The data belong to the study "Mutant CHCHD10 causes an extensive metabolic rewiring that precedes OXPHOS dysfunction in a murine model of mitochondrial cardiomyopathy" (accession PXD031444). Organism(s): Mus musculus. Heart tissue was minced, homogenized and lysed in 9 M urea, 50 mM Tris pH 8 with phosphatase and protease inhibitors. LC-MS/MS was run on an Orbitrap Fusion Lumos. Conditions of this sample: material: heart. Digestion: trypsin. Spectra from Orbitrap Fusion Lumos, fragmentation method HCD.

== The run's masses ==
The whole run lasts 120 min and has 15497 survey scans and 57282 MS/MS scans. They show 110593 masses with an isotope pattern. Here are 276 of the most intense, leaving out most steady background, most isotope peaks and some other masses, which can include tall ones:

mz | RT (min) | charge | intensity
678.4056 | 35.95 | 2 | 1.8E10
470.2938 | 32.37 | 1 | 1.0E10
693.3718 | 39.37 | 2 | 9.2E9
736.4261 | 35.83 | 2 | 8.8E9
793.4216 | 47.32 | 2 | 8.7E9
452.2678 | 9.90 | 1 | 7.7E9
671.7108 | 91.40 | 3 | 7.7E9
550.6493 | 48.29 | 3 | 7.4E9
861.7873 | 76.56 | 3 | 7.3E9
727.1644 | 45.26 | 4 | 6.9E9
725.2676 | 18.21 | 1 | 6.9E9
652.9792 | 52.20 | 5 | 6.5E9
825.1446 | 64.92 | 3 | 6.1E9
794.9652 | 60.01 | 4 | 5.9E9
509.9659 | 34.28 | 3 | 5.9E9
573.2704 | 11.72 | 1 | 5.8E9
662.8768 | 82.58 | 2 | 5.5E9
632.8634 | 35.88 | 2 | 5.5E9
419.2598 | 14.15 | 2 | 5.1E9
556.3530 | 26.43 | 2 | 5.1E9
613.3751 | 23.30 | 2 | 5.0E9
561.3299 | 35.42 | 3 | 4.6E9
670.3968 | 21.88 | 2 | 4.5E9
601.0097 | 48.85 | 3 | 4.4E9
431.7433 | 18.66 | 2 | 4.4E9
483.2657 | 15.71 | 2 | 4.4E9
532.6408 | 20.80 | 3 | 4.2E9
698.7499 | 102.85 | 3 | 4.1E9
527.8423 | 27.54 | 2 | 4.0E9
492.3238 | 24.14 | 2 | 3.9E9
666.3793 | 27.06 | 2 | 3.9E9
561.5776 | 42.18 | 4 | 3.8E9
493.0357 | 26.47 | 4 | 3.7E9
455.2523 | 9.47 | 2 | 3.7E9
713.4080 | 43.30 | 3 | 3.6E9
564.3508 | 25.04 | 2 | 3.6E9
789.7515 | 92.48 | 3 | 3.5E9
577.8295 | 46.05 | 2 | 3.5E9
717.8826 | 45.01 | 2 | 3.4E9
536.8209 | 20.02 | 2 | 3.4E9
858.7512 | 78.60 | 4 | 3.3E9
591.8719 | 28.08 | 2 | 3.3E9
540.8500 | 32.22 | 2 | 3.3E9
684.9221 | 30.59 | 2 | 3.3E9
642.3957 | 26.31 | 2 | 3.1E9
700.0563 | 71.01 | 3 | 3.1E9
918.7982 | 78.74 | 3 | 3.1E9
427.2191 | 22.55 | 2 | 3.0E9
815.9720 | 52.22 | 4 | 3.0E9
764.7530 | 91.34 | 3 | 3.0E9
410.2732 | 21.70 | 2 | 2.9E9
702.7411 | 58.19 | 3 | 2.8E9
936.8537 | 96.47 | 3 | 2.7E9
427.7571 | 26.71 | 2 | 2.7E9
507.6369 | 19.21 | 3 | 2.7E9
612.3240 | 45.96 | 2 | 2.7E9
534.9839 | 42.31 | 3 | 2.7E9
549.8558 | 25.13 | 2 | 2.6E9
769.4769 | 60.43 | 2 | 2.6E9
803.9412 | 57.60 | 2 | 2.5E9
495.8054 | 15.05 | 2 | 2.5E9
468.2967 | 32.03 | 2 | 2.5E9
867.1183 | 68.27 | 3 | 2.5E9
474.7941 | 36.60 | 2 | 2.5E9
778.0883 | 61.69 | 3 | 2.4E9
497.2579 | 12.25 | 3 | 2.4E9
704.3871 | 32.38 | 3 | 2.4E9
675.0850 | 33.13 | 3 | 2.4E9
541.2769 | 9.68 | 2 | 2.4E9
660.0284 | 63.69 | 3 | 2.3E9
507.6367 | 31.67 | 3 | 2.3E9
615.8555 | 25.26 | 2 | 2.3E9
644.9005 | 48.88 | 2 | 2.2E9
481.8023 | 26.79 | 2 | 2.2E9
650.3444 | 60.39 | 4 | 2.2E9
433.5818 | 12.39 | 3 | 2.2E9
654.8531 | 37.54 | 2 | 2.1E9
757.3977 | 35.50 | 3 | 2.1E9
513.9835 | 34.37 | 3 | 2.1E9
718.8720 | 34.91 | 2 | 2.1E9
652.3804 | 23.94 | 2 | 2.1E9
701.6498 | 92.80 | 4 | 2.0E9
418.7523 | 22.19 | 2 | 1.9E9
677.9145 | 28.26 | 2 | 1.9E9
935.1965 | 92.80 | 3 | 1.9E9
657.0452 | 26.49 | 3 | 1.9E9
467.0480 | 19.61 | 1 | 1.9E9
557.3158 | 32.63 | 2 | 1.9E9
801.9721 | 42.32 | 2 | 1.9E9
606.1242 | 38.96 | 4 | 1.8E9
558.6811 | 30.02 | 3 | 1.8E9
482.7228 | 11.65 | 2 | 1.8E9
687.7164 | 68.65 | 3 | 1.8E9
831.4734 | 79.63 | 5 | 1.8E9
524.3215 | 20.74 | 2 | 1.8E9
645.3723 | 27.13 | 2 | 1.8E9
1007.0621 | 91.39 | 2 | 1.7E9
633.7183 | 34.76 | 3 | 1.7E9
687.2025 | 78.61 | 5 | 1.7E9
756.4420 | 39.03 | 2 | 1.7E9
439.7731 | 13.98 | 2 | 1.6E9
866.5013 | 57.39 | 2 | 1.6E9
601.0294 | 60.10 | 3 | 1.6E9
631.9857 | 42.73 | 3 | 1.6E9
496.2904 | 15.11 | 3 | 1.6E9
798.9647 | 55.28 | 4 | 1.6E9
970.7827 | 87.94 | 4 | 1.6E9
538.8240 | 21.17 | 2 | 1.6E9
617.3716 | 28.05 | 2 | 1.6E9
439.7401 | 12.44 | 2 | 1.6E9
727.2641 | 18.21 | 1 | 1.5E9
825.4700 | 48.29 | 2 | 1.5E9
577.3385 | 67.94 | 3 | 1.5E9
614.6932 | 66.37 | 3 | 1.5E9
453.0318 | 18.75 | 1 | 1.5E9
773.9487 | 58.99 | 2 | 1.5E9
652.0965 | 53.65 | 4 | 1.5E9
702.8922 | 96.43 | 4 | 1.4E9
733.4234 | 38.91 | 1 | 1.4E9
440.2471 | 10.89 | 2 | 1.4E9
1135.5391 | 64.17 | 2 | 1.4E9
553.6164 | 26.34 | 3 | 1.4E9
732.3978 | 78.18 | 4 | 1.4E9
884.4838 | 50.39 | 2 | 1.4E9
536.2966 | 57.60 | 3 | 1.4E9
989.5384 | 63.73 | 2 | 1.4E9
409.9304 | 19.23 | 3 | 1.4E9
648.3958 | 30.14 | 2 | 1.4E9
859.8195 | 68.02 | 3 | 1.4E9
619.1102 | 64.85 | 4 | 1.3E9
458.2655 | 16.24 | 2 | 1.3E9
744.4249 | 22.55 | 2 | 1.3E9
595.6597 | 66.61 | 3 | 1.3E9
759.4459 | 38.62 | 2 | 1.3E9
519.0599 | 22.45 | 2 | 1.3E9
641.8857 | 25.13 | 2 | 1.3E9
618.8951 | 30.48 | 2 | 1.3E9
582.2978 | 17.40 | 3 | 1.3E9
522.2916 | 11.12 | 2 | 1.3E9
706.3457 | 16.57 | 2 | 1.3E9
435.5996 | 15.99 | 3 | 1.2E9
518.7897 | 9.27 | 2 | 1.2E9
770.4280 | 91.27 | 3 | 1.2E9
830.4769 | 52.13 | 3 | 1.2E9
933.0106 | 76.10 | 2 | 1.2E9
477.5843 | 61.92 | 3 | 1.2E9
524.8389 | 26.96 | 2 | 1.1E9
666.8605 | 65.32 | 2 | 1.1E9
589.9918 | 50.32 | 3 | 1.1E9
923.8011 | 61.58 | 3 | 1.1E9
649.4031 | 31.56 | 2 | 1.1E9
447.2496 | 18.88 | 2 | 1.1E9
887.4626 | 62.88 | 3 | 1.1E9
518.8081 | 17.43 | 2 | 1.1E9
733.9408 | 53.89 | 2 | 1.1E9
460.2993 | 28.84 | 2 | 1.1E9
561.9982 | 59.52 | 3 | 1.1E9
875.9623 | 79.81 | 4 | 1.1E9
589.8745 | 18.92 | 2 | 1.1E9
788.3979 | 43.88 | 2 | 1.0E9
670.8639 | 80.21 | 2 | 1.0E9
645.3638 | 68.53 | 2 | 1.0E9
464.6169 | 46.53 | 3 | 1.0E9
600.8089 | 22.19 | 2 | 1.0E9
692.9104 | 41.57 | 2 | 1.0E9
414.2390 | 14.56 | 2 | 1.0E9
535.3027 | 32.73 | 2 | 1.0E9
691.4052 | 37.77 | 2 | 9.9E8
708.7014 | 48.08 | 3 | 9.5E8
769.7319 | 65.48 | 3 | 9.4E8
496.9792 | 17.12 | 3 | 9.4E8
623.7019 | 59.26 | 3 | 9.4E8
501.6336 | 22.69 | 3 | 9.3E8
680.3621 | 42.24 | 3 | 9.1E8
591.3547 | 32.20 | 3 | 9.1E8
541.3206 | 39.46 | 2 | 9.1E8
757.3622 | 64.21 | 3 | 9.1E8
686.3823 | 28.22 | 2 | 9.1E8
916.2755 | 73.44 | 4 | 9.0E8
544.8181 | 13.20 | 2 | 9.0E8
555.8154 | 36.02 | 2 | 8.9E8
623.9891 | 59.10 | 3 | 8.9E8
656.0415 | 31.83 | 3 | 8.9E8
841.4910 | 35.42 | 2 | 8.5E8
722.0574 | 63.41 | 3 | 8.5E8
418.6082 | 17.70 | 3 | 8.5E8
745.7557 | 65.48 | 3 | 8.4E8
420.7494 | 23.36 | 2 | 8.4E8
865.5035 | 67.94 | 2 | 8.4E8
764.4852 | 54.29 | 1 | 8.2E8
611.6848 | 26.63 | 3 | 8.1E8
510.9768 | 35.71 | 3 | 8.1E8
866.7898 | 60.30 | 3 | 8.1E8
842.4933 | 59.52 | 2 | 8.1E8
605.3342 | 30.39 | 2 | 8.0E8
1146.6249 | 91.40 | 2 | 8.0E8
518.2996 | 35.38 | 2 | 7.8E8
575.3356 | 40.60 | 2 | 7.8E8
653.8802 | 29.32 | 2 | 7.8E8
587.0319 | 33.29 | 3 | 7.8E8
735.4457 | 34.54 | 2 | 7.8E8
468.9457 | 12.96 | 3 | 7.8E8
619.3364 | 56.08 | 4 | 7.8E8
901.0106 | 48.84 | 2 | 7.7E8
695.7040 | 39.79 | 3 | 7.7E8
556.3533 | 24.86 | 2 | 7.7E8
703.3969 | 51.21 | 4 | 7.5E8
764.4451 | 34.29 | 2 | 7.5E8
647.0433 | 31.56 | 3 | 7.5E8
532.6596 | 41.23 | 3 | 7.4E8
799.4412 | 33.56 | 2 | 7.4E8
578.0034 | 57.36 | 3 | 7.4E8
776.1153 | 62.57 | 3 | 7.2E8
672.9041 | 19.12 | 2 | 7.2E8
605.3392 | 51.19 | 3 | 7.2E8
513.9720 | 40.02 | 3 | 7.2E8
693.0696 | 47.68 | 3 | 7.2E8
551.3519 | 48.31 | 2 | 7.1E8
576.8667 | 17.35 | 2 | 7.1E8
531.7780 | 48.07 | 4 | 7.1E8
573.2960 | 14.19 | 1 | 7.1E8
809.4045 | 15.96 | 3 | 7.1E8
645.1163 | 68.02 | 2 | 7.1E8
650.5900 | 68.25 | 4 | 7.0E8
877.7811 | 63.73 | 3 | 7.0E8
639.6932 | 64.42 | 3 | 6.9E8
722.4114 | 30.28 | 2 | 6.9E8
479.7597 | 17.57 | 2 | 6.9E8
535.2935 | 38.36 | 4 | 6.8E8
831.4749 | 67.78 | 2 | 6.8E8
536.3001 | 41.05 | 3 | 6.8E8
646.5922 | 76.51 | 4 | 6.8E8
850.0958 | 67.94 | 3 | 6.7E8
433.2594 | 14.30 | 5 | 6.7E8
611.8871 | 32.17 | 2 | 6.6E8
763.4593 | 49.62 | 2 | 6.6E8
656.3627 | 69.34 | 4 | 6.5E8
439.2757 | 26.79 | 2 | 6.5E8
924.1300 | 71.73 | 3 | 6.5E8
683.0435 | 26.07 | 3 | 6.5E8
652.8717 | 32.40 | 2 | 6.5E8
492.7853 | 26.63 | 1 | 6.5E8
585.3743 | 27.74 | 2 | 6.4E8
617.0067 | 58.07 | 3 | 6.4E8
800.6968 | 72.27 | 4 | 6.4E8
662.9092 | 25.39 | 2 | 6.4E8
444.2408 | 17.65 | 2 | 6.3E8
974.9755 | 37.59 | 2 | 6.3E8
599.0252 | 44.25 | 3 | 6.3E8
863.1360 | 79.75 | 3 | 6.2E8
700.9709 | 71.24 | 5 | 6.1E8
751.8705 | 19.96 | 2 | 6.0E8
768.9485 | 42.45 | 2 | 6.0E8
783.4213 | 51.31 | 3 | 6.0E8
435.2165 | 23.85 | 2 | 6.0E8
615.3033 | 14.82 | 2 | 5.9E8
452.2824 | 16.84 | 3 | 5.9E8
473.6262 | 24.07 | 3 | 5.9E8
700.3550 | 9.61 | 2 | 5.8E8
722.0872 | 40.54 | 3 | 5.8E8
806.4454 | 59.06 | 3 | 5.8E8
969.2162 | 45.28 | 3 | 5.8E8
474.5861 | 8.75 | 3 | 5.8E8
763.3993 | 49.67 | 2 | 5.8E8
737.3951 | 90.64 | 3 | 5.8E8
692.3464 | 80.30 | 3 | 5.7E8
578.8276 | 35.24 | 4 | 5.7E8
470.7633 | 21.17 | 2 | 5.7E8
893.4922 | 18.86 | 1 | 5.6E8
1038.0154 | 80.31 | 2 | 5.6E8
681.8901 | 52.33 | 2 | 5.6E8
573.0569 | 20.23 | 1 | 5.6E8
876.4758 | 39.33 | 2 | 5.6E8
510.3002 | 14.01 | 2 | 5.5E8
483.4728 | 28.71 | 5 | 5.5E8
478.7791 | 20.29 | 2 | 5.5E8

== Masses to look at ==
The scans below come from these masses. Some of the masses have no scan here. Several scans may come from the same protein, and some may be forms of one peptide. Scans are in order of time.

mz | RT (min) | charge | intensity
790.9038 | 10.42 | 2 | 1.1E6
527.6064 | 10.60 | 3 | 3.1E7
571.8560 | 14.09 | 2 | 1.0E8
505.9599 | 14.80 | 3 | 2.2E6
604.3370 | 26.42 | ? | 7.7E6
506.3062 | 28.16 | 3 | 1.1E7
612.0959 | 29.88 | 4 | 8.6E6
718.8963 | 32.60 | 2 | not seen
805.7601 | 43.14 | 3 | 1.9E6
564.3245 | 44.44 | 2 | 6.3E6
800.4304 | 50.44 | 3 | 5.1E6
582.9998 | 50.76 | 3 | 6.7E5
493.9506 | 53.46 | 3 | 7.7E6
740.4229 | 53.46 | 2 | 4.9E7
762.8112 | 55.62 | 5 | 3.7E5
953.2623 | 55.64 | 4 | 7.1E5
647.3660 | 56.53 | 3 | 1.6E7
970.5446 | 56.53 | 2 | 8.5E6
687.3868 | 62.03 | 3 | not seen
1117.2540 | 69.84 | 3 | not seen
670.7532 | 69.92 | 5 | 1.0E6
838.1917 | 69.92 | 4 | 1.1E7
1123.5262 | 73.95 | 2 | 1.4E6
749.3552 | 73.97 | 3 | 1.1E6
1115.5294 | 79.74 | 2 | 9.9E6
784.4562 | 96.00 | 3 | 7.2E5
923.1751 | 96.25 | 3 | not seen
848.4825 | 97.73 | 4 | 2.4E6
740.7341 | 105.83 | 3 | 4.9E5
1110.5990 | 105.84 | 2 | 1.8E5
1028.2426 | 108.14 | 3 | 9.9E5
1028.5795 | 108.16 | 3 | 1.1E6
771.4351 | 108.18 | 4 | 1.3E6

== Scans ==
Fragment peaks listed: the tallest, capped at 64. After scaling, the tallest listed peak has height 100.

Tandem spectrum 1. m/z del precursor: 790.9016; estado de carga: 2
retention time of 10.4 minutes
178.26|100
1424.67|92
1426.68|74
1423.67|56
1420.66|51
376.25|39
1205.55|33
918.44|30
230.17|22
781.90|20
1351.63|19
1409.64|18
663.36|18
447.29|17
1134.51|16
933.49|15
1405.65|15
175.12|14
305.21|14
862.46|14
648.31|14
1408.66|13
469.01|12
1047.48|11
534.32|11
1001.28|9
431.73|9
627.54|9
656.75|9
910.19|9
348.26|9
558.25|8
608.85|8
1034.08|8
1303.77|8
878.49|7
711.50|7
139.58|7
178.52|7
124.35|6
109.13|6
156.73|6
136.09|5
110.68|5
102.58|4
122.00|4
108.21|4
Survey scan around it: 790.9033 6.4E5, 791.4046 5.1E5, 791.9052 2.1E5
Candidate: [+304.2071]-AASEQAAANSNSR (very strong)
From: Lipase maturation factor 2 (Lmf2, Q8C3X8)
Peak labels: y1 175.12; y6 648.31; y9 918.44; y10 1047.48; y11 1134.51; y12 1205.55; b1 376.25; b2 447.29; b3 534.32; b4 663.36; b6 862.46; b7 933.49; a1 348.26; prec-H2O^2+ 781.90; tag ion 305.21

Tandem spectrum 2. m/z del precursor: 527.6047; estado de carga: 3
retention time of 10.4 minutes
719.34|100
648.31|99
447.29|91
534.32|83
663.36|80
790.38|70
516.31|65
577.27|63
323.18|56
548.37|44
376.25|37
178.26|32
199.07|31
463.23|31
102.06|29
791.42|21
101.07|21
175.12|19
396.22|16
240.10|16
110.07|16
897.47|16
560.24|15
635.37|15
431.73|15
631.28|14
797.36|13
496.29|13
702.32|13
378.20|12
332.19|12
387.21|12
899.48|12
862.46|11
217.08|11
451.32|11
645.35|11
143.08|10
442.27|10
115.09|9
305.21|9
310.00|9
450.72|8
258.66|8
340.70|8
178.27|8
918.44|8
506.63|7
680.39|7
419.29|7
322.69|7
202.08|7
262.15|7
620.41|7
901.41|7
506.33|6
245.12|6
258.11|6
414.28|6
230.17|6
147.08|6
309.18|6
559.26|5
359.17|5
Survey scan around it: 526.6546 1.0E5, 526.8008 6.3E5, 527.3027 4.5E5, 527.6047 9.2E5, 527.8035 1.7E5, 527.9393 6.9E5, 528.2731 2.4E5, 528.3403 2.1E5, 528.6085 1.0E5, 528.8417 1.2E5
The same neutral mass as scan 1, at another charge and at about the same time. Shared peaks include that scan's b1, b2, b3, b4, b6, y1, y6 and y9.
Candidate: [+304.2071]-AASEQAAANSNSR (very strong)
From: Lipase maturation factor 2 (Lmf2, Q8C3X8)
Peak labels: y1 175.12; y2 262.15; y4 463.23; y5 577.27; y6 648.31; y7 719.34; y8 790.38; y9 918.44; b1 376.25; b2 447.29; b3 534.32; b4 663.36; b5 791.42; b6 862.46; y2-NH3 245.12; y3-NH3 359.17; y5-H2O 559.26; y5-NH3 560.24; y6-NH3 631.28; y7-NH3 702.32; y9-NH3 901.41; y9-H2O^2+ 450.72; b3-H2O 516.31; b4-H2O 645.35; a2 419.29; a3 506.33; a4 635.37; int. AA-CO 115.09; int. AA 143.08; int. SE-H2O 199.07; int. NS 202.08; int. SE 217.08; int. EQ-H2O 240.10; int. EQ 258.11; immonium Q 101.07; immonium E 102.06; tag ion 305.21

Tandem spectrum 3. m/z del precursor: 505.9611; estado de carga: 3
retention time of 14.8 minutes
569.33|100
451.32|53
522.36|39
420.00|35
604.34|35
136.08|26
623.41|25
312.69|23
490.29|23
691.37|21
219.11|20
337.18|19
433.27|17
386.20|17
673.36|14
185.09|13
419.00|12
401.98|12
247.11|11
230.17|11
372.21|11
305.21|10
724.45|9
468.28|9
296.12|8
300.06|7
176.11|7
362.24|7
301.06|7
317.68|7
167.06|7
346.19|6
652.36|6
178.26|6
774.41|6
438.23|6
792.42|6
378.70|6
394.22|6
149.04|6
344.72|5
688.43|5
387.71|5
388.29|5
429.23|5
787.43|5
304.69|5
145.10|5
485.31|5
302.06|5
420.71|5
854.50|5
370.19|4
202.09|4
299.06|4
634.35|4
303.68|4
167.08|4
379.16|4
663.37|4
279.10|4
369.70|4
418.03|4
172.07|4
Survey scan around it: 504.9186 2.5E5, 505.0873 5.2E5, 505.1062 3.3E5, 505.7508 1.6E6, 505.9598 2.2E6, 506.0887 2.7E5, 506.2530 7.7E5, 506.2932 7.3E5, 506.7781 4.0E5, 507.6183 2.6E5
Candidate: [+304.2071]-GAGNSTTTAK[+304.2071] (very strong)
From: Glycerophosphocholine phosphodiesterase GPCPD1 (Gpcpd1, Q8C0L9)
Peak labels: y1 451.32; y2 522.36; y3 623.41; y4 724.45; b1 362.24; b2 433.27; b3 490.29; b4 604.34; b5 691.37; b6 792.42; b5-H2O 673.36; b6-H2O 774.41; a5 663.37; tag ion 305.21

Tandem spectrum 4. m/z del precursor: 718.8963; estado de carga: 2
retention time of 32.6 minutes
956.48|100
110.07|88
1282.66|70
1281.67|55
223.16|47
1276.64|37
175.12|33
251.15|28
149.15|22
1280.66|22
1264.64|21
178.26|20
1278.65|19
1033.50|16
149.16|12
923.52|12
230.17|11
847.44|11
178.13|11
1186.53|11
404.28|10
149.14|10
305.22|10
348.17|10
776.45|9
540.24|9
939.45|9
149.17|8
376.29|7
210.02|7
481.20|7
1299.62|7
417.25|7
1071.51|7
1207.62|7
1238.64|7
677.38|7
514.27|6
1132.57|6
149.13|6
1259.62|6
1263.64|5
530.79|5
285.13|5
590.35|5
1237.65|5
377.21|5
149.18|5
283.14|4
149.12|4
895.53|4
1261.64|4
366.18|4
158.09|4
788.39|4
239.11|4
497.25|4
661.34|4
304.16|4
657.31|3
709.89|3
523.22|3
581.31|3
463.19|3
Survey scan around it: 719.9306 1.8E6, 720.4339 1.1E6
Candidate: [+304.2071]-VGESVFHTTR (very strong)
From: NADH dehydrogenase [ubiquinone] 1 alpha subcomplex subunit 13 (Ndufa13, Q9ERS2)
Peak labels: y1 175.12; y3 377.21; y4 514.27; y5 661.34; y7 847.44; y9 1033.50; b1 404.28; b3 590.35; b4 677.38; b5 776.45; b6 923.52; b7^2+ 530.79; b8^2+ 581.31; y1-NH3 158.09; y4-NH3 497.25; a1 376.29; a6 895.53; prec-H2O^2+ 709.89; immonium H 110.07; tag ion 305.22

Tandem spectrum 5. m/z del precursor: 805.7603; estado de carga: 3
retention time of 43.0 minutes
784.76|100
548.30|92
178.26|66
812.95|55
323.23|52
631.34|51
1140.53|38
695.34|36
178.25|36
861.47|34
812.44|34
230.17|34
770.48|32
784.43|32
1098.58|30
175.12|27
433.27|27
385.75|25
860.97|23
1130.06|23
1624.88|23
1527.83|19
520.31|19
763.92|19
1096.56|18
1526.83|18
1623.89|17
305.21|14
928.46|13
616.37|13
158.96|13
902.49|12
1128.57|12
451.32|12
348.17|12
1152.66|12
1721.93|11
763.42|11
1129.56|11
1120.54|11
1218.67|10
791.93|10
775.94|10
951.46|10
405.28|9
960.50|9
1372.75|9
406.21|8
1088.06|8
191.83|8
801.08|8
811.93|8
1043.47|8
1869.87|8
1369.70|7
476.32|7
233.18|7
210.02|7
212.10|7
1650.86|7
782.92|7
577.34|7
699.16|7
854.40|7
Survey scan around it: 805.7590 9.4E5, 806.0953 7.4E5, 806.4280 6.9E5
Candidate: [+304.2071]-QDM[+15.9949]PPPGGYGPIDYK[+304.2071]R (very strong)
From: NADH dehydrogenase [ubiquinone] 1 alpha subcomplex subunit 13 (Ndufa13, Q9ERS2)
Peak labels: y1 175.12; y3 770.48; y3^2+ 385.75; y7 1152.66; y9 1372.75; y11 1526.83; y11^2+ 763.92; y12 1623.89; y12^2+ 812.44; y13^2+ 860.97; b1 433.27; b2 548.30; b3 695.34; b3-CH4SO 631.34; a1 405.28; a2 520.31; prec-CH4SO^3+ 784.43; int. PGG 212.10; int. PPPGG 406.21; tag ion 305.21; y12^2+ isotope 812.95; y13^2+ isotope 861.47; y11 isotope 1527.83; y12 isotope 1624.88

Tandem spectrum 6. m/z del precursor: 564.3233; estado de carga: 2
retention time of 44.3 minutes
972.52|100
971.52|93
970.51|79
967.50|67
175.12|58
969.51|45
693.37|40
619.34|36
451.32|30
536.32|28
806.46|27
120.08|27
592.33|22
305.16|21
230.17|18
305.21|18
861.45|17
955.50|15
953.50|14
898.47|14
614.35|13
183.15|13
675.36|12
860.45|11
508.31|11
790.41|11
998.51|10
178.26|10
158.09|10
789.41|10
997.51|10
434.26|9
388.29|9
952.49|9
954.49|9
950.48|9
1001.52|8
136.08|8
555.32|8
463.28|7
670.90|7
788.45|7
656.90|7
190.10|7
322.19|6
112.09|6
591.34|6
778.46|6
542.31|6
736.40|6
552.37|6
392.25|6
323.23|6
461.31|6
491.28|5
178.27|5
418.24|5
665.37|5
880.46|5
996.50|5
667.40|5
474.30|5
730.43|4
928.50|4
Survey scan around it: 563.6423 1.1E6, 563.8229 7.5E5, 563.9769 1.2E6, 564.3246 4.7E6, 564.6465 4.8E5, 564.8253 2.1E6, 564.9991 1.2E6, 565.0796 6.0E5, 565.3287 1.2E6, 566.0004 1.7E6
Candidate: [+304.2071]-SAETLFR (very strong)
From: Integrin beta-1-binding protein 2 (Itgb1bp2, Q9R000)
Peak labels: y1 175.12; y2 322.19; y4 536.32; y6 736.40; b1 392.25; b2 463.28; b3 592.33; b4 693.37; b5 806.46; y1-NH3 158.09; y2-NH3 305.16; y3-NH3 418.24; b4-H2O 675.36; b5-H2O 788.45; a5 778.46; prec-H2O^2+ 555.32; immonium R-NH3 112.09; immonium F 120.08; tag ion 305.21
Likely interfering peptide: [+304.2071]-EGQPLAGEEVSIR/3 at m/z 563.64, with y4 474.30; b2 491.28; b3 619.34; y7 789.41; y8 860.45

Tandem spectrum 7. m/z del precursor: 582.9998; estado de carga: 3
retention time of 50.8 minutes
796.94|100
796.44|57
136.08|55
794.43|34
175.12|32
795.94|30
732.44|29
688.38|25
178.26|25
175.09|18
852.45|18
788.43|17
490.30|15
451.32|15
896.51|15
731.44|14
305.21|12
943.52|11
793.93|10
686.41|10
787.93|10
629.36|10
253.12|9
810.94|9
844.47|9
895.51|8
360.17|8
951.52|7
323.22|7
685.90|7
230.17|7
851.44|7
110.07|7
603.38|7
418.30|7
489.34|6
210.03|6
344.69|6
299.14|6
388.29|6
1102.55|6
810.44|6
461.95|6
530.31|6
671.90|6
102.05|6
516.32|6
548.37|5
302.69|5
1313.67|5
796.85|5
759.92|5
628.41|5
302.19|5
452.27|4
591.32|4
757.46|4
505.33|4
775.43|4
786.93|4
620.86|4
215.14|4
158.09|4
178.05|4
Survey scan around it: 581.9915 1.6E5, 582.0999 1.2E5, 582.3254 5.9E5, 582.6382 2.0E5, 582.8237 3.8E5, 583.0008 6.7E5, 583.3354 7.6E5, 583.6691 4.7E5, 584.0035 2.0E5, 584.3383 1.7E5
Candidate: [+304.2071]-IAREEGVPTLW[+15.9949]R (strong)
From: Mitochondrial 2-oxoglutarate/malate carrier protein (Slc25a11, Q9CR62)
Peak labels: y1 175.12; y4 591.32; y5 688.38; y5^2+ 344.69; y7 844.47; y9 1102.55; b1 418.30; b2 489.34; b3^2+ 323.22; b5^2+ 452.27; b7^2+ 530.31; b9^2+ 629.36; b10^2+ 685.90; y1-NH3 158.09; y2-NH3 360.17; b3-NH3 628.41; b4-NH3 757.46; b6-NH3 943.52; immonium E 102.05; tag ion 305.21; b10^2+ isotope 686.41

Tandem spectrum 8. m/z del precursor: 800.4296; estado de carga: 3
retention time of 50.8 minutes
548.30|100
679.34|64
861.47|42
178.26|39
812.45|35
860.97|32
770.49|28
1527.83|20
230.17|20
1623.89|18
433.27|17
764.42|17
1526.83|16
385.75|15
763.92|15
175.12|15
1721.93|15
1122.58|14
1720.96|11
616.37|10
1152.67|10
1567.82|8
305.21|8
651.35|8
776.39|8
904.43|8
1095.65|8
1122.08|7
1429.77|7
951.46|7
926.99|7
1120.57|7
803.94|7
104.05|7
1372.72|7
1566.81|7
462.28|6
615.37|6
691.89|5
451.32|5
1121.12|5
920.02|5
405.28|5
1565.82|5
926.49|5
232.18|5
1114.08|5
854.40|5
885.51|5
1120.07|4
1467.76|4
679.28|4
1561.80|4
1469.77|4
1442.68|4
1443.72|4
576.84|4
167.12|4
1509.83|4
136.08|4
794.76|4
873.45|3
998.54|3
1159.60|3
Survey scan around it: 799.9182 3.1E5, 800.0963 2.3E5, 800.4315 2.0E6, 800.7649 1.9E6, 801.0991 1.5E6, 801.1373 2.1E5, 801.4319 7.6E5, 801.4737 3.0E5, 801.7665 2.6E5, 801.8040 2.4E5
Compared with scan 5, this peptide measures about 15.99 Da lighter. The peaks in common include scan 5's y3, y3^2+, y7, y11, y11^2+, y12, y12^2+ and y13^2+. Moved by the same mass: that scan's b3 to 679.34.
Candidate: [+304.2071]-QDMPPPGGYGPIDYK[+304.2071]R (very strong)
From: NADH dehydrogenase [ubiquinone] 1 alpha subcomplex subunit 13 (Ndufa13, Q9ERS2)
Peak labels: y1 175.12; y3 770.49; y3^2+ 385.75; y4 885.51; y6 1095.65; y7 1152.67; y7^2+ 576.84; y10 1429.77; y11 1526.83; y11^2+ 763.92; y12 1623.89; y12^2+ 812.45; y13^2+ 860.97; y14^2+ 926.49; b1 433.27; b2 548.30; b3 679.34; b4 776.39; b5 873.45; y12-NH3^2+ 803.94; a1 405.28; a3 651.35; prec-NH3^3+ 794.76; immonium M 104.05; immonium Y 136.08; tag ion 305.21; y11^2+ isotope 764.42; y13^2+ isotope 861.47; y14^2+ isotope 926.99; y11 isotope 1527.83

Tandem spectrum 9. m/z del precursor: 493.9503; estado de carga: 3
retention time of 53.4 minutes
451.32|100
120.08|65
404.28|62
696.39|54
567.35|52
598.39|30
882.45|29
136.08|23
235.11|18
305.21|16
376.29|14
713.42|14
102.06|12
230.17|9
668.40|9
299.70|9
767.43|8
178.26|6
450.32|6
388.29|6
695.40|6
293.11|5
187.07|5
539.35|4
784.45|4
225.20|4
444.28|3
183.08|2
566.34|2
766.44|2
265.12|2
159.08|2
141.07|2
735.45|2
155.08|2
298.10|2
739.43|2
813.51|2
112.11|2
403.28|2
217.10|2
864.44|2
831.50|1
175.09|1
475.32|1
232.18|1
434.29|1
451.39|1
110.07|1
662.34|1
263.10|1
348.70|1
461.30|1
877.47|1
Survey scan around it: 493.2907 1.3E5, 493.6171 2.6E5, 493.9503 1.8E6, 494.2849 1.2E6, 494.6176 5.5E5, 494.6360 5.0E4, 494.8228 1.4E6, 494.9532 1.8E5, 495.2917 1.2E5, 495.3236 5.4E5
Candidate: [+304.2071]-VYEADFK[+304.2071] (very strong)
From: Transcription factor A, mitochondrial (Tfam, P40630)
Peak labels: y1 451.32; y2 598.39; y2^2+ 299.70; y3 713.42; y4 784.45; b1 404.28; b2 567.35; b3 696.39; b4 767.43; b5 882.45; y1-NH3 434.29; y3-H2O 695.40; y3-NH3^2+ 348.70; y4-H2O 766.44; b5-H2O 864.44; a1 376.29; a2 539.35; a3 668.40; a4 739.43; int. AD-CO 159.08; int. AD 187.07; int. DF-CO 235.11; int. DF 263.10; int. YE-CO 265.12; int. YE 293.11; immonium E 102.06; immonium F 120.08; immonium Y 136.08; tag ion 305.21

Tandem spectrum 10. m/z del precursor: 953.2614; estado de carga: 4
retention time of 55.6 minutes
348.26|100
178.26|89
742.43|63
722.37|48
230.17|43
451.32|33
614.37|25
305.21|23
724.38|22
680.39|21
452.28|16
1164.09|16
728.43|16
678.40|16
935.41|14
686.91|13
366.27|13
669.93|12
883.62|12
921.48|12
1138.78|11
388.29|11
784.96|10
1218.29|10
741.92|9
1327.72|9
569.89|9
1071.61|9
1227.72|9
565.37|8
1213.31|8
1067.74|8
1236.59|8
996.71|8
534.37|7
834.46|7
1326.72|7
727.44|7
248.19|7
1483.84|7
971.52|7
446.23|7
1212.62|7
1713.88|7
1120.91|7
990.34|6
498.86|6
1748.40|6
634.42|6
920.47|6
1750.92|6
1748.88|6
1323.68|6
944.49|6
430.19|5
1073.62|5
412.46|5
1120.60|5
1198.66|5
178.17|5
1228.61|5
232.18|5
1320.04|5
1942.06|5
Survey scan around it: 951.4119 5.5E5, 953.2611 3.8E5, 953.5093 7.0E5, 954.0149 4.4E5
Candidate: [+304.2071]-FIDK[+304.2071]DQQPSGSEGEDDDAEAALK[+304.2071]K[+304.2071] (very strong)
From: THUMP domain-containing protein 1 (Thumpd1, Q99J36)
Peak labels: y1 451.32; y2 883.62; y3 996.71; y3^2+ 498.86; y4 1067.74; y4^2+ 534.37; y5 1138.78; y5^2+ 569.89; y6^2+ 634.42; y7^2+ 669.93; y9^2+ 784.96; y17^2+ 1164.09; b1 452.28; b2 565.37; b3 680.39; b5 1227.72; b5^2+ 614.37; b6^2+ 678.40; b7 1483.84; b7^2+ 742.43; b9^2+ 834.46; b17^2+ 1236.59; tag ion 305.21

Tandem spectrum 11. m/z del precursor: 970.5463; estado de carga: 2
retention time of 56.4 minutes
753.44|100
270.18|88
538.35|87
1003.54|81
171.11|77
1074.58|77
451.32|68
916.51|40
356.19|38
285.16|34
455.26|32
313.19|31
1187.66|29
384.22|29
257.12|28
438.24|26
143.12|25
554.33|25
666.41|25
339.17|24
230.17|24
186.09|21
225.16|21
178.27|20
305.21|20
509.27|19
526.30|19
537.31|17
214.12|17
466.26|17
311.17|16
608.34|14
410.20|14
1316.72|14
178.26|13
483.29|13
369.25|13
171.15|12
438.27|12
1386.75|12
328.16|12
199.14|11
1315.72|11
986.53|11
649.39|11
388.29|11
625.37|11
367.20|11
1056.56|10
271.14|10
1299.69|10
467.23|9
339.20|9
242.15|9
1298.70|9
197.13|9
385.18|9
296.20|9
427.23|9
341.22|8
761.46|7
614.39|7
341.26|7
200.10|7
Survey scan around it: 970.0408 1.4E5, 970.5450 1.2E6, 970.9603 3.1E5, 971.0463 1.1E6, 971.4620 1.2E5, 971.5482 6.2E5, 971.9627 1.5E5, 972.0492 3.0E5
Candidate: AVVVNAAQLASYSQSK[+304.2071] (very strong)
From: Mitochondrial 2-oxoglutarate/malate carrier protein (Slc25a11, Q9CR62)
Peak labels: y1 451.32; y2 538.35; y3 666.41; y4 753.44; y5 916.51; y6 1003.54; y7 1074.58; y9 1315.72; y10 1386.75; b2 171.11; b3 270.18; b4 369.25; b5 483.29; b6 554.33; b7 625.37; y3-NH3 649.39; y7-H2O 1056.56; y9-NH3 1298.70; b5-NH3 466.26; b6-NH3 537.31; b7-NH3 608.34; a2 143.12; a4 341.26; int. VV-CO 171.15; int. NA 186.09; int. VV 199.14; int. AQ 200.10; int. VN 214.12; int. QL 242.15; int. NAA 257.12; int. AAQ 271.14; int. VNA 285.16; int. VVN 313.19; int. VNAA 356.19; int. VVNA 384.22; int. NAAQ 385.18; tag ion 305.21; y9 isotope 1316.72

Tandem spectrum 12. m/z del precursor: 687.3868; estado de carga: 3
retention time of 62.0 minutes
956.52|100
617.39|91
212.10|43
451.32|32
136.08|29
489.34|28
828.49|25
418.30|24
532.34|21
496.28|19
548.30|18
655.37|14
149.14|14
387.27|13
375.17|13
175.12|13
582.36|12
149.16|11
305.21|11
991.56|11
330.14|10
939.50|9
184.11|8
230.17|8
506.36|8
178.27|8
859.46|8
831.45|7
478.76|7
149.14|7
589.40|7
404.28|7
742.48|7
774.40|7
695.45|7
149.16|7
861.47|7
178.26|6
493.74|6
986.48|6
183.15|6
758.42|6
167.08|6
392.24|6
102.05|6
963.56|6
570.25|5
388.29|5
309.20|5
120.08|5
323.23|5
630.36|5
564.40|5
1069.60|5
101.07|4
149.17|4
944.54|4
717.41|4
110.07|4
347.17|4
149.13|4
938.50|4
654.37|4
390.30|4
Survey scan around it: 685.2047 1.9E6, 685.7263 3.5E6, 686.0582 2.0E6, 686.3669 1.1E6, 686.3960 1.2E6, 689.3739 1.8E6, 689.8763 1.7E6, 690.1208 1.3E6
Candidate: [+304.2071]-IAQPNYIPTQQDVLR (very strong)
From: Guanine nucleotide-binding protein G(i) subunit alpha-1 (Gnai1, B2RSH2)
Peak labels: y1 175.12; y3 387.27; y5 630.36; y6 758.42; y7 859.46; y8 956.52; y8^2+ 478.76; y9 1069.60; b1 418.30; b2 489.34; b3 617.39; b5 828.49; b6 991.56; y8-H2O 938.50; a1 390.30; a3 589.40; a6 963.56; int. PN-CO 184.11; int. PN 212.10; int. PNY 375.17; int. PTQQD 570.25; immonium Q 101.07; immonium Y 136.08; tag ion 305.21

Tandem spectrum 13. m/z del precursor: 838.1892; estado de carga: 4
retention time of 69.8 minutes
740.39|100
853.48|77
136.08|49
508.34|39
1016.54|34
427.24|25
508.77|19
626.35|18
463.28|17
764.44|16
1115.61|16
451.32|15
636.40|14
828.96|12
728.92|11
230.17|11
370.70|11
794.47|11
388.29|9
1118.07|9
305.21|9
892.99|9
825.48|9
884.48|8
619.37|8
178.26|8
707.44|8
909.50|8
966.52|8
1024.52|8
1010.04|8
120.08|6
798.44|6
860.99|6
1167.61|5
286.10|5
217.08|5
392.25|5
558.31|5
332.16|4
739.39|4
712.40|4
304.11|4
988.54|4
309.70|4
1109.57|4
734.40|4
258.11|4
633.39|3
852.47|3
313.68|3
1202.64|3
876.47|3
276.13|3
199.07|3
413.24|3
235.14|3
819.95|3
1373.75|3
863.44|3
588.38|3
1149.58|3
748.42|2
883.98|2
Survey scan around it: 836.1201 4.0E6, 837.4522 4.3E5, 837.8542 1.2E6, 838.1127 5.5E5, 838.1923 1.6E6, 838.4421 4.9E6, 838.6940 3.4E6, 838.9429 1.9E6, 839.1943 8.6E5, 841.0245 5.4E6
Candidate: [+304.2071]-SAYNIYVSESFQEAK[+304.2071]DDSAQGK[+304.2071] (very strong)
From: Transcription factor A, mitochondrial (Tfam, P40630)
Peak labels: y1 451.32; y2 508.34; y3 636.40; y4 707.44; y5 794.47; y6 909.50; y7 1024.52; y8^2+ 728.92; y9^2+ 764.44; y10^2+ 828.96; y11^2+ 892.99; y12^2+ 966.52; y13^2+ 1010.04; y15^2+ 1118.07; y16^2+ 1167.61; b1 392.25; b2 463.28; b3 626.35; b4 740.39; b5 853.48; b6 1016.54; b7 1115.61; b8 1202.64; y3-NH3 619.37; y10-H2O^2+ 819.95; y11-H2O^2+ 883.98; y11-NH3^2+ 884.48; y15-NH3^2+ 1109.57; a4 712.40; a5 825.48; a6 988.54; int. SE-H2O 199.07; int. SE 217.08; int. QE 258.11; int. FQ 276.13; int. SES-H2O 286.10; int. SES 304.11; int. EAK[+304.2071] 633.39; int. AK[+304.2071]DD 734.40; immonium F 120.08; immonium Y 136.08; tag ion 305.21

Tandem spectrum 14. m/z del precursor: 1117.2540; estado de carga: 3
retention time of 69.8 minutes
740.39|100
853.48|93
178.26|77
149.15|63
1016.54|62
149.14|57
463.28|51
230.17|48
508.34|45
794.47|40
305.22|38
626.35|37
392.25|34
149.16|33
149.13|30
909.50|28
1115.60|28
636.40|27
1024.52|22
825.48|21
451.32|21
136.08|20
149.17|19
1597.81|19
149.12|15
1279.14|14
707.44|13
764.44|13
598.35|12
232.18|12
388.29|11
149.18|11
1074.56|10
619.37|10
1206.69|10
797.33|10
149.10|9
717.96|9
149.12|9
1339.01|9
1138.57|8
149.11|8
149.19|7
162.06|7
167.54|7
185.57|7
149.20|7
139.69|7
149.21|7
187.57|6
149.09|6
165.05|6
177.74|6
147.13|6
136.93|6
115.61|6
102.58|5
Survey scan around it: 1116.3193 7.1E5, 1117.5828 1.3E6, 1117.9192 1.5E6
The same neutral mass as scan 13, at another charge and at about the same time. Shared peaks include scan 13's y1, y2, y3, y4, y5, y6, y7 and y9^2+.
Candidate: [+304.2071]-SAYNIYVSESFQEAK[+304.2071]DDSAQGK[+304.2071] (very strong)
From: Transcription factor A, mitochondrial (Tfam, P40630)
Peak labels: y1 451.32; y2 508.34; y3 636.40; y4 707.44; y5 794.47; y6 909.50; y7 1024.52; y9^2+ 764.44; y14^2+ 1074.56; b1 392.25; b2 463.28; b3 626.35; b4 740.39; b5 853.48; b6 1016.54; b7 1115.60; y3-NH3 619.37; a3 598.35; a5 825.48; immonium Y 136.08; tag ion 305.22

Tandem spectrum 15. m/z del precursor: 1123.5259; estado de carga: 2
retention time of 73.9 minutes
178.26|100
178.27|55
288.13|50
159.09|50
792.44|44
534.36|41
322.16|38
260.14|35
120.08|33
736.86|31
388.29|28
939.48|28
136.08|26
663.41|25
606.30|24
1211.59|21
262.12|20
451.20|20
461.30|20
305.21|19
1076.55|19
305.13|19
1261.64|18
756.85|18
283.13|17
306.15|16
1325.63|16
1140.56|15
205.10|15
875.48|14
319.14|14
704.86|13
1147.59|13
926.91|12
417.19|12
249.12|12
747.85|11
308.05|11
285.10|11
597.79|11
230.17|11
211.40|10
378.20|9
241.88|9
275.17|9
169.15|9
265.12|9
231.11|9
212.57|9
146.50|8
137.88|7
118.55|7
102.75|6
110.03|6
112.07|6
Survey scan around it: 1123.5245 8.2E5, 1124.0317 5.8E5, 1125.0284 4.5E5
Candidate: TK[+304.2071]EEM[+15.9949]SNANFGFTWYT (very strong)
From: NADH dehydrogenase [ubiquinone] 1 alpha subcomplex subunit 13 (Ndufa13, Q9ERS2)
Peak labels: y2 283.13; b2 534.36; b3 663.41; b4 792.44; b5 939.48; b7 1140.56; b8 1211.59; b8^2+ 606.30; b9 1325.63; b10^2+ 736.86; y2-H2O 265.12; y3-H2O 451.20; b5-CH4SO 875.48; b7-CH4SO 1076.55; b8-CH4SO 1147.59; b8-NH3^2+ 597.79; b9-CH4SO 1261.64; b11-NH3^2+ 756.85; int. GFT-H2O 288.13; int. GFT 306.15; int. NFG 319.14; immonium F 120.08; immonium Y 136.08; immonium W 159.09; tag ion 305.21

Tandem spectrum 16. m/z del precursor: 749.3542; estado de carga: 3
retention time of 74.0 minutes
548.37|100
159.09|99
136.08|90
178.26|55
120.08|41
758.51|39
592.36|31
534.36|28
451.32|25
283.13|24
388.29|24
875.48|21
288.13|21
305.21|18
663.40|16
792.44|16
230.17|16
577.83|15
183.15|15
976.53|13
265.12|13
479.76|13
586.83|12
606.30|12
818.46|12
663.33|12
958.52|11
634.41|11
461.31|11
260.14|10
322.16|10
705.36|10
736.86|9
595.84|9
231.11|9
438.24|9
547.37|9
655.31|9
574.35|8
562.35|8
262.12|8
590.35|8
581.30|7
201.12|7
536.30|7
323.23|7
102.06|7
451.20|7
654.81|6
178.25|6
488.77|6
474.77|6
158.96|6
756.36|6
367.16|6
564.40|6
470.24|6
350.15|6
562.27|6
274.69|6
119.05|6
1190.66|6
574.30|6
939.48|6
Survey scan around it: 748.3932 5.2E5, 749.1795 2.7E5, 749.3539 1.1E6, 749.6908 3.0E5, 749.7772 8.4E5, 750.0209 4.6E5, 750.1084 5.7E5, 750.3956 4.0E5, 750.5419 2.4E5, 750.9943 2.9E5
The same neutral mass as scan 15, in a different charge state and at about the same time. The peaks in common include that scan's b2, b3, b4, b5, b8^2+, b10^2+ and y2.
Candidate: TK[+304.2071]EEM[+15.9949]SNANFGFTWYT (very strong)
From: NADH dehydrogenase [ubiquinone] 1 alpha subcomplex subunit 13 (Ndufa13, Q9ERS2)
Peak labels: y2 283.13; b2 534.36; b3 663.40; b4 792.44; b5 939.48; b5^2+ 470.24; b8^2+ 606.30; b9^2+ 663.33; b10^2+ 736.86; y1-H2O 102.06; y2-H2O 265.12; y3-H2O 451.20; b5-CH4SO 875.48; b7-NH3^2+ 562.27; b9-NH3^2+ 654.81; b11-H2O^2+ 756.36; immonium F 120.08; immonium Y 136.08; immonium W 159.09; tag ion 305.21; b9-NH3^2+ isotope 655.31

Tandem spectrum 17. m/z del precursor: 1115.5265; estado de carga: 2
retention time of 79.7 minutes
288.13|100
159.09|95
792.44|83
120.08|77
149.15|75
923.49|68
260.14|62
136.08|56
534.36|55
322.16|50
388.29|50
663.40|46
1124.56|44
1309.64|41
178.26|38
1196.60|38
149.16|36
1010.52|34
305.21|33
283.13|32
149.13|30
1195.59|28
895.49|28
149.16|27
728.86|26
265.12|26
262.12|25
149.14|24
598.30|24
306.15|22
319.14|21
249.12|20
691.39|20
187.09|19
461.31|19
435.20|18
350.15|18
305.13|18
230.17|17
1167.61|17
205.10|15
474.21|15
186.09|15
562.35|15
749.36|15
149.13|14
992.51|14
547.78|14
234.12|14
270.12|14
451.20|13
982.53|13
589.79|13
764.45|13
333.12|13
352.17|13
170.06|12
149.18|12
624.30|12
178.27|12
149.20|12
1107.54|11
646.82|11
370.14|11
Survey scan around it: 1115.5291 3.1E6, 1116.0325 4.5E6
Relative to scan 15, the neutral mass is about 16.00 Da lighter. Shared peaks include scan 15's b2, b3, b4 and y2. Moved by the same mass, divided by the ion's charge: scan 15's b5 to 923.49, b7 to 1124.56, b8 to 1195.59, b8^2+ to 598.30, b9 to 1309.64.
Candidate: TK[+304.2071]EEMSNANFGFTWYT (very strong)
From: NADH dehydrogenase [ubiquinone] 1 alpha subcomplex subunit 13 (Ndufa13, Q9ERS2)
Peak labels: y2 283.13; b2 534.36; b3 663.40; b4 792.44; b5 923.49; b6 1010.52; b7 1124.56; b8 1195.59; b8^2+ 598.30; b9 1309.64; b10^2+ 728.86; y2-H2O 265.12; y3-H2O 451.20; b6-H2O 992.51; b7-NH3 1107.54; b8-NH3^2+ 589.79; b9-NH3^2+ 646.82; a4 764.45; a5 895.49; a6 982.53; a8 1167.61; int. NA 186.09; int. FG 205.10; int. NF-CO 234.12; int. FT 249.12; int. TW-CO 260.14; int. NF 262.12; int. TW-H2O 270.12; int. TW 288.13; int. GFT 306.15; int. NFG 319.14; int. WY-CO 322.16; int. MSN 333.12; int. WY 350.15; int. FGF 352.17; int. FTW 435.20; int. K[+304.2071]E 562.35; int. K[+304.2071]EE 691.39; immonium F 120.08; immonium Y 136.08; immonium W 159.09; tag ion 305.21; b8 isotope 1196.60

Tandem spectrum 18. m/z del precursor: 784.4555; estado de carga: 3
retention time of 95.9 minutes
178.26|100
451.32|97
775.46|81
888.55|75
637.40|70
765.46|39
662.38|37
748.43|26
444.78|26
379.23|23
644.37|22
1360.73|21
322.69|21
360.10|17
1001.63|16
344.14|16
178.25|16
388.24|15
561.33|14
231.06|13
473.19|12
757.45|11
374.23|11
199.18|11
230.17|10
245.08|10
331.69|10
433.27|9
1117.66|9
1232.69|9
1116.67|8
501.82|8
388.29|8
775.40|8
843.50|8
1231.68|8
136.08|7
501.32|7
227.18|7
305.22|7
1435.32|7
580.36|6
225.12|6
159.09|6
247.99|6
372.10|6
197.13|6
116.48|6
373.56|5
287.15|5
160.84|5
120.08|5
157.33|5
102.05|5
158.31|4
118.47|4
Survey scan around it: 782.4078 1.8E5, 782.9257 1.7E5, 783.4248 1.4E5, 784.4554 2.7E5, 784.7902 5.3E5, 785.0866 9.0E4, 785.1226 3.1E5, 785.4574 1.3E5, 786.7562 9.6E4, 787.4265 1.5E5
Candidate: [+304.2071]-QQTIILDDELIQWK[+304.2071] (very strong)
From: Signal transducer and activator of transcription 5A (Stat5a, P42230) (or a close relative)
Peak labels: y1 451.32; y2 637.40; y3 765.46; b1 433.27; b2 561.33; b3 662.38; b4 775.46; b5 888.55; b6 1001.63; b7 1116.67; b8 1231.68; b9 1360.73; y3-NH3 748.43; b3-H2O 644.37; b4-H2O 757.45; int. II-CO 199.18; int. II 227.18; int. DD 231.06; int. DE 245.08; int. LDD 344.14; int. DDE 360.10; int. LDDE 473.19; immonium E 102.05; immonium W 159.09; tag ion 305.22; b7 isotope 1117.66; b8 isotope 1232.69

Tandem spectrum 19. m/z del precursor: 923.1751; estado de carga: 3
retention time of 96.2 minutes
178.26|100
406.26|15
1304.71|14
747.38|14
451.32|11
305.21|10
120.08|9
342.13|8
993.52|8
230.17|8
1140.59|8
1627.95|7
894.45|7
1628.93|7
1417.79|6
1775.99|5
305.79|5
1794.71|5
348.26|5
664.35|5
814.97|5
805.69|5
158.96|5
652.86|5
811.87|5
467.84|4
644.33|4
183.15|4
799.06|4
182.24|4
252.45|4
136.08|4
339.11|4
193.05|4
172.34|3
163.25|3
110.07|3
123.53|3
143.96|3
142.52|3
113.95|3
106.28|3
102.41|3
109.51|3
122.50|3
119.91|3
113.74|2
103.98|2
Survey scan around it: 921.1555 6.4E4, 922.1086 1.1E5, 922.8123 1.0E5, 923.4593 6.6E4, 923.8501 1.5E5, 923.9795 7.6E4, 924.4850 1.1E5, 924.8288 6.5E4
Candidate: [+304.2071]-TPEDFVFPLLPNEELRDK[+304.2071] (strong)
From: E3 ubiquitin-protein ligase ARIH2 (Arih2, Q9Z1K6)
Peak labels: y1 451.32; y8 1304.71; y8^2+ 652.86; y9 1417.79; y11 1627.95; b1 406.26; b4 747.38; b5 894.45; b6 993.52; b7 1140.59; int. PED 342.13; immonium F 120.08; tag ion 305.21

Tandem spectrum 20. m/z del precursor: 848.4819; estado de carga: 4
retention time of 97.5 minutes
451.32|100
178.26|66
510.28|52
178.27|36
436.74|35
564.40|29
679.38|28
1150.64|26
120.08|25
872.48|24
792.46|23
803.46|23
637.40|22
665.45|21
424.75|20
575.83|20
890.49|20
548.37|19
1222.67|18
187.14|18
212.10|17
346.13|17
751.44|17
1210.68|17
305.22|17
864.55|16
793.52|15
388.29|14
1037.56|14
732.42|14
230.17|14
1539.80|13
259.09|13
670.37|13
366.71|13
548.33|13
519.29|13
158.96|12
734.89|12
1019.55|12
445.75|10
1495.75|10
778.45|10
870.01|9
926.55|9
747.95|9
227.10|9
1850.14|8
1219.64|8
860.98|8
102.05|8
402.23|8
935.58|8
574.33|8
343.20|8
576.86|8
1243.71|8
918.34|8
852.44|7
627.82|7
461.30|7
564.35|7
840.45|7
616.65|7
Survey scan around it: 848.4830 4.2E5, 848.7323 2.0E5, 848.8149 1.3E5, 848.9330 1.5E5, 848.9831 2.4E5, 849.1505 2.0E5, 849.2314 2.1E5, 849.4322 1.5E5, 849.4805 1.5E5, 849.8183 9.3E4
Candidate: TLQILRENLEEEAIIMK[+304.2071]DVPNWK[+304.2071] (very strong)
From: NADH dehydrogenase [ubiquinone] 1 alpha subcomplex subunit 13 (Ndufa13, Q9ERS2)
Peak labels: y1 451.32; y2 637.40; y3 751.44; y4^2+ 424.75; y7^2+ 747.95; y9^2+ 870.01; y10^2+ 926.55; b3 343.20; b10 1210.68; b11^2+ 670.37; b12^2+ 734.89; b13 1539.80; b18^2+ 1222.67; a2 187.14; int. MK[+304.2071]D 679.38; int. IMK[+304.2071]D 792.46; immonium E 102.05; tag ion 305.22

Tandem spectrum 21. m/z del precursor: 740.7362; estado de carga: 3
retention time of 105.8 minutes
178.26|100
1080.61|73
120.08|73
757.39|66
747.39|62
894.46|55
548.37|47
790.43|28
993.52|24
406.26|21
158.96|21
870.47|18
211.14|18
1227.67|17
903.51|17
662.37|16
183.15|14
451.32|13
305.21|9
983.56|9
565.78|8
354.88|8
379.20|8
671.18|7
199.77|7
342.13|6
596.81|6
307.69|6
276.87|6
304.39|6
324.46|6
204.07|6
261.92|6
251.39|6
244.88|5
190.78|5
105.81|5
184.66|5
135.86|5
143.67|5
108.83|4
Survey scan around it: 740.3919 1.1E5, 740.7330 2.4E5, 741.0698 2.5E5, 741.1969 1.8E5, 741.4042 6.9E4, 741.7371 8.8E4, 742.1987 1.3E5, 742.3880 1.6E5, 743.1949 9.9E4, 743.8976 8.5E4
Relative to scan 19, this peptide measures about 547.32 Da lighter. Recurring here: scan 19's b1, b4, b5 and b6. Moved by the same mass, divided by the ion's charge: scan 19's y8 to 757.39 (y6 here), y8^2+ to 379.20 (y6^2+ here), y9 to 870.47 (y7 here).
Candidate: [+304.2071]-TPEDFVFPLLPNEELR (very strong)
From: E3 ubiquitin-protein ligase ARIH2 (Arih2, Q9Z1K6)
Peak labels: y6 757.39; y6^2+ 379.20; y7 870.47; y8 983.56; y9 1080.61; y10 1227.67; b1 406.26; b4 747.39; b5 894.46; b6 993.52; int. PL-CO 183.15; int. PL 211.14; int. PED 342.13; immonium F 120.08; tag ion 305.21

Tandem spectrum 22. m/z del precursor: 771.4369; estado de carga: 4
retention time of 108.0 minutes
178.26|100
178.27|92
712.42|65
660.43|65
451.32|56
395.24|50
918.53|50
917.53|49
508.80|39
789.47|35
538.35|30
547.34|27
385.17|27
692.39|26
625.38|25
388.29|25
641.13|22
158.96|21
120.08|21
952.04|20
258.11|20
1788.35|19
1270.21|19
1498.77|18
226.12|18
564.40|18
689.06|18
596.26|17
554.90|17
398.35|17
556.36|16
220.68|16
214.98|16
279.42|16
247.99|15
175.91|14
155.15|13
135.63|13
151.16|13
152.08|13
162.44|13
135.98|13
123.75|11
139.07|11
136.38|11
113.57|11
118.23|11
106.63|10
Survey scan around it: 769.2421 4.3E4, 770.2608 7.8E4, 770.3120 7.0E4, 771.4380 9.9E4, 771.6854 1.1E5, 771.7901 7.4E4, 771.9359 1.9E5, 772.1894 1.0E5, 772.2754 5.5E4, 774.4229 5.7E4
Candidate: [+304.2071]-ELLEQVAEFEK[+304.2071]AEFVSSSK[+304.2071] (strong)
From: Leucine zipper transcription factor-like protein 1 (Lztfl1, Q9JHQ5)
Peak labels: y1 451.32; y2 538.35; y3 625.38; y4 712.42; b2 547.34; b3 660.43; b4 789.47; b5 917.53; immonium F 120.08; b5 isotope 918.53

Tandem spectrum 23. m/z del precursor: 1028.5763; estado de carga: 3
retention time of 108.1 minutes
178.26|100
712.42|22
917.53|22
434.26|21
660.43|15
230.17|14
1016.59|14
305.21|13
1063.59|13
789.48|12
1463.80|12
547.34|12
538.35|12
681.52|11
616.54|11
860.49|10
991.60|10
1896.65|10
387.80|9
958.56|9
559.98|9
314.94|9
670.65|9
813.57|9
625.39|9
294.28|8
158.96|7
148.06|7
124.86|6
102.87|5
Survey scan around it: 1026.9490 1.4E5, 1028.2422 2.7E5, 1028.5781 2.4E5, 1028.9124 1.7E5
Candidate: [+304.2071]-ELLEQVAEFEK[+304.2071]AEFVSSSK[+304.2071] picked at isotope +1 (very strong)
From: Leucine zipper transcription factor-like protein 1 (Lztfl1, Q9JHQ5)
Peak labels: y2 538.35; y3 625.39; y4 712.42; y6 958.56; y10^2+ 860.49; b1 434.26; b2 547.34; b3 660.43; b4 789.48; b5 917.53; b6 1016.59; tag ion 305.21

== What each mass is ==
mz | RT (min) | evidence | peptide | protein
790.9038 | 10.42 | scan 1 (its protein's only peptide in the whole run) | [+304.2071]-AASEQAAANSNSR | Lmf2 (rests on one peptide)
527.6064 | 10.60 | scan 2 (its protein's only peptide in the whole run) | [+304.2071]-AASEQAAANSNSR | Lmf2 (rests on one peptide)
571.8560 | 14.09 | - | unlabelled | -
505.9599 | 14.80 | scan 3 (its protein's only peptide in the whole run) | [+304.2071]-GAGNSTTTAK[+304.2071] | Gpcpd1 (rests on one peptide)
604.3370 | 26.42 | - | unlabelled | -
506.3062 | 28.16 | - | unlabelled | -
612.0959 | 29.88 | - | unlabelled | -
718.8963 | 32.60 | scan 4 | [+304.2071]-VGESVFHTTR | Ndufa13
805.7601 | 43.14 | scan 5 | [+304.2071]-QDM[+15.9949]PPPGGYGPIDYK[+304.2071]R | Ndufa13
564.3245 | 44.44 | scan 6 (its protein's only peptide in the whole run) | [+304.2071]-SAETLFR | Itgb1bp2 (rests on one peptide)
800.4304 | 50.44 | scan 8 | [+304.2071]-QDMPPPGGYGPIDYK[+304.2071]R | Ndufa13
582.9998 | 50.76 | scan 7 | [+304.2071]-IAREEGVPTLW[+15.9949]R | Slc25a11
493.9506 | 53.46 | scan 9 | [+304.2071]-VYEADFK[+304.2071] | Tfam
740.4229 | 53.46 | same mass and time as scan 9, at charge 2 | [+304.2071]-VYEADFK[+304.2071] | Tfam
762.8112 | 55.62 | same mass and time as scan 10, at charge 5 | [+304.2071]-FIDK[+304.2071]DQQPSGSEGEDDDAEAALK[+304.2071]K[+304.2071] | Thumpd1
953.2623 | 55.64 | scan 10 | [+304.2071]-FIDK[+304.2071]DQQPSGSEGEDDDAEAALK[+304.2071]K[+304.2071] | Thumpd1
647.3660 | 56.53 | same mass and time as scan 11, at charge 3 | AVVVNAAQLASYSQSK[+304.2071] | Slc25a11
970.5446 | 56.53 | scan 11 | AVVVNAAQLASYSQSK[+304.2071] | Slc25a11
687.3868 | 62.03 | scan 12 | [+304.2071]-IAQPNYIPTQQDVLR | Gnai1
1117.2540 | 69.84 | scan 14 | [+304.2071]-SAYNIYVSESFQEAK[+304.2071]DDSAQGK[+304.2071] | Tfam
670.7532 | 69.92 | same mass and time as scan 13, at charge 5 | [+304.2071]-SAYNIYVSESFQEAK[+304.2071]DDSAQGK[+304.2071] | Tfam
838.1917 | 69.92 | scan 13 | [+304.2071]-SAYNIYVSESFQEAK[+304.2071]DDSAQGK[+304.2071] | Tfam
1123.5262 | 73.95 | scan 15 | TK[+304.2071]EEM[+15.9949]SNANFGFTWYT | Ndufa13
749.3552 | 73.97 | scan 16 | TK[+304.2071]EEM[+15.9949]SNANFGFTWYT | Ndufa13
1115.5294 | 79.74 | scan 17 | TK[+304.2071]EEMSNANFGFTWYT | Ndufa13
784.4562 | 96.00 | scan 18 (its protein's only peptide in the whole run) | [+304.2071]-QQTIILDDELIQWK[+304.2071] | Stat5a (or a close relative) (rests on one peptide)
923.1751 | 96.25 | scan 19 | [+304.2071]-TPEDFVFPLLPNEELRDK[+304.2071] | Arih2
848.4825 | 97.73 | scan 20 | TLQILRENLEEEAIIMK[+304.2071]DVPNWK[+304.2071] | Ndufa13
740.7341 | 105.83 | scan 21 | [+304.2071]-TPEDFVFPLLPNEELR | Arih2
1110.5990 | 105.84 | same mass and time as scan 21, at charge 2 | [+304.2071]-TPEDFVFPLLPNEELR | Arih2
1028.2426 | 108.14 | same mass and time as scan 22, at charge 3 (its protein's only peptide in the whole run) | [+304.2071]-ELLEQVAEFEK[+304.2071]AEFVSSSK[+304.2071] | Lztfl1 (rests on one peptide)
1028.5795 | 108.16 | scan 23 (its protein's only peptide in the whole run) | [+304.2071]-ELLEQVAEFEK[+304.2071]AEFVSSSK[+304.2071] picked at isotope +1 | Lztfl1 (rests on one peptide)
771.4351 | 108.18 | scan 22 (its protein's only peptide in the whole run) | [+304.2071]-ELLEQVAEFEK[+304.2071]AEFVSSSK[+304.2071] | Lztfl1 (rests on one peptide)

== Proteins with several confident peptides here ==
- Scans 4, 5, 8, 15, 16, 17 and 20: 4 peptides of NADH dehydrogenase [ubiquinone] 1 alpha subcomplex subunit 13 (Ndufa13, Q9ERS2). These scans cover residues 8-23, 83-115 and 129-144 of its 144 residues.
- Scans 7 and 11: 2 peptides of Mitochondrial 2-oxoglutarate/malate carrier protein (Slc25a11, Q9CR62). These scans cover residues 171-182 and 191-206 of its 314 residues.
- Scans 9, 13 and 14: 2 peptides of Transcription factor A, mitochondrial (Tfam, P40630). These scans cover residues 97-103 and 159-180 of its 243 residues.
- Scans 19 and 21: 2 peptides of E3 ubiquitin-protein ligase ARIH2 (Arih2, Q9Z1K6). These scans cover residues 191-208 of its 492 residues.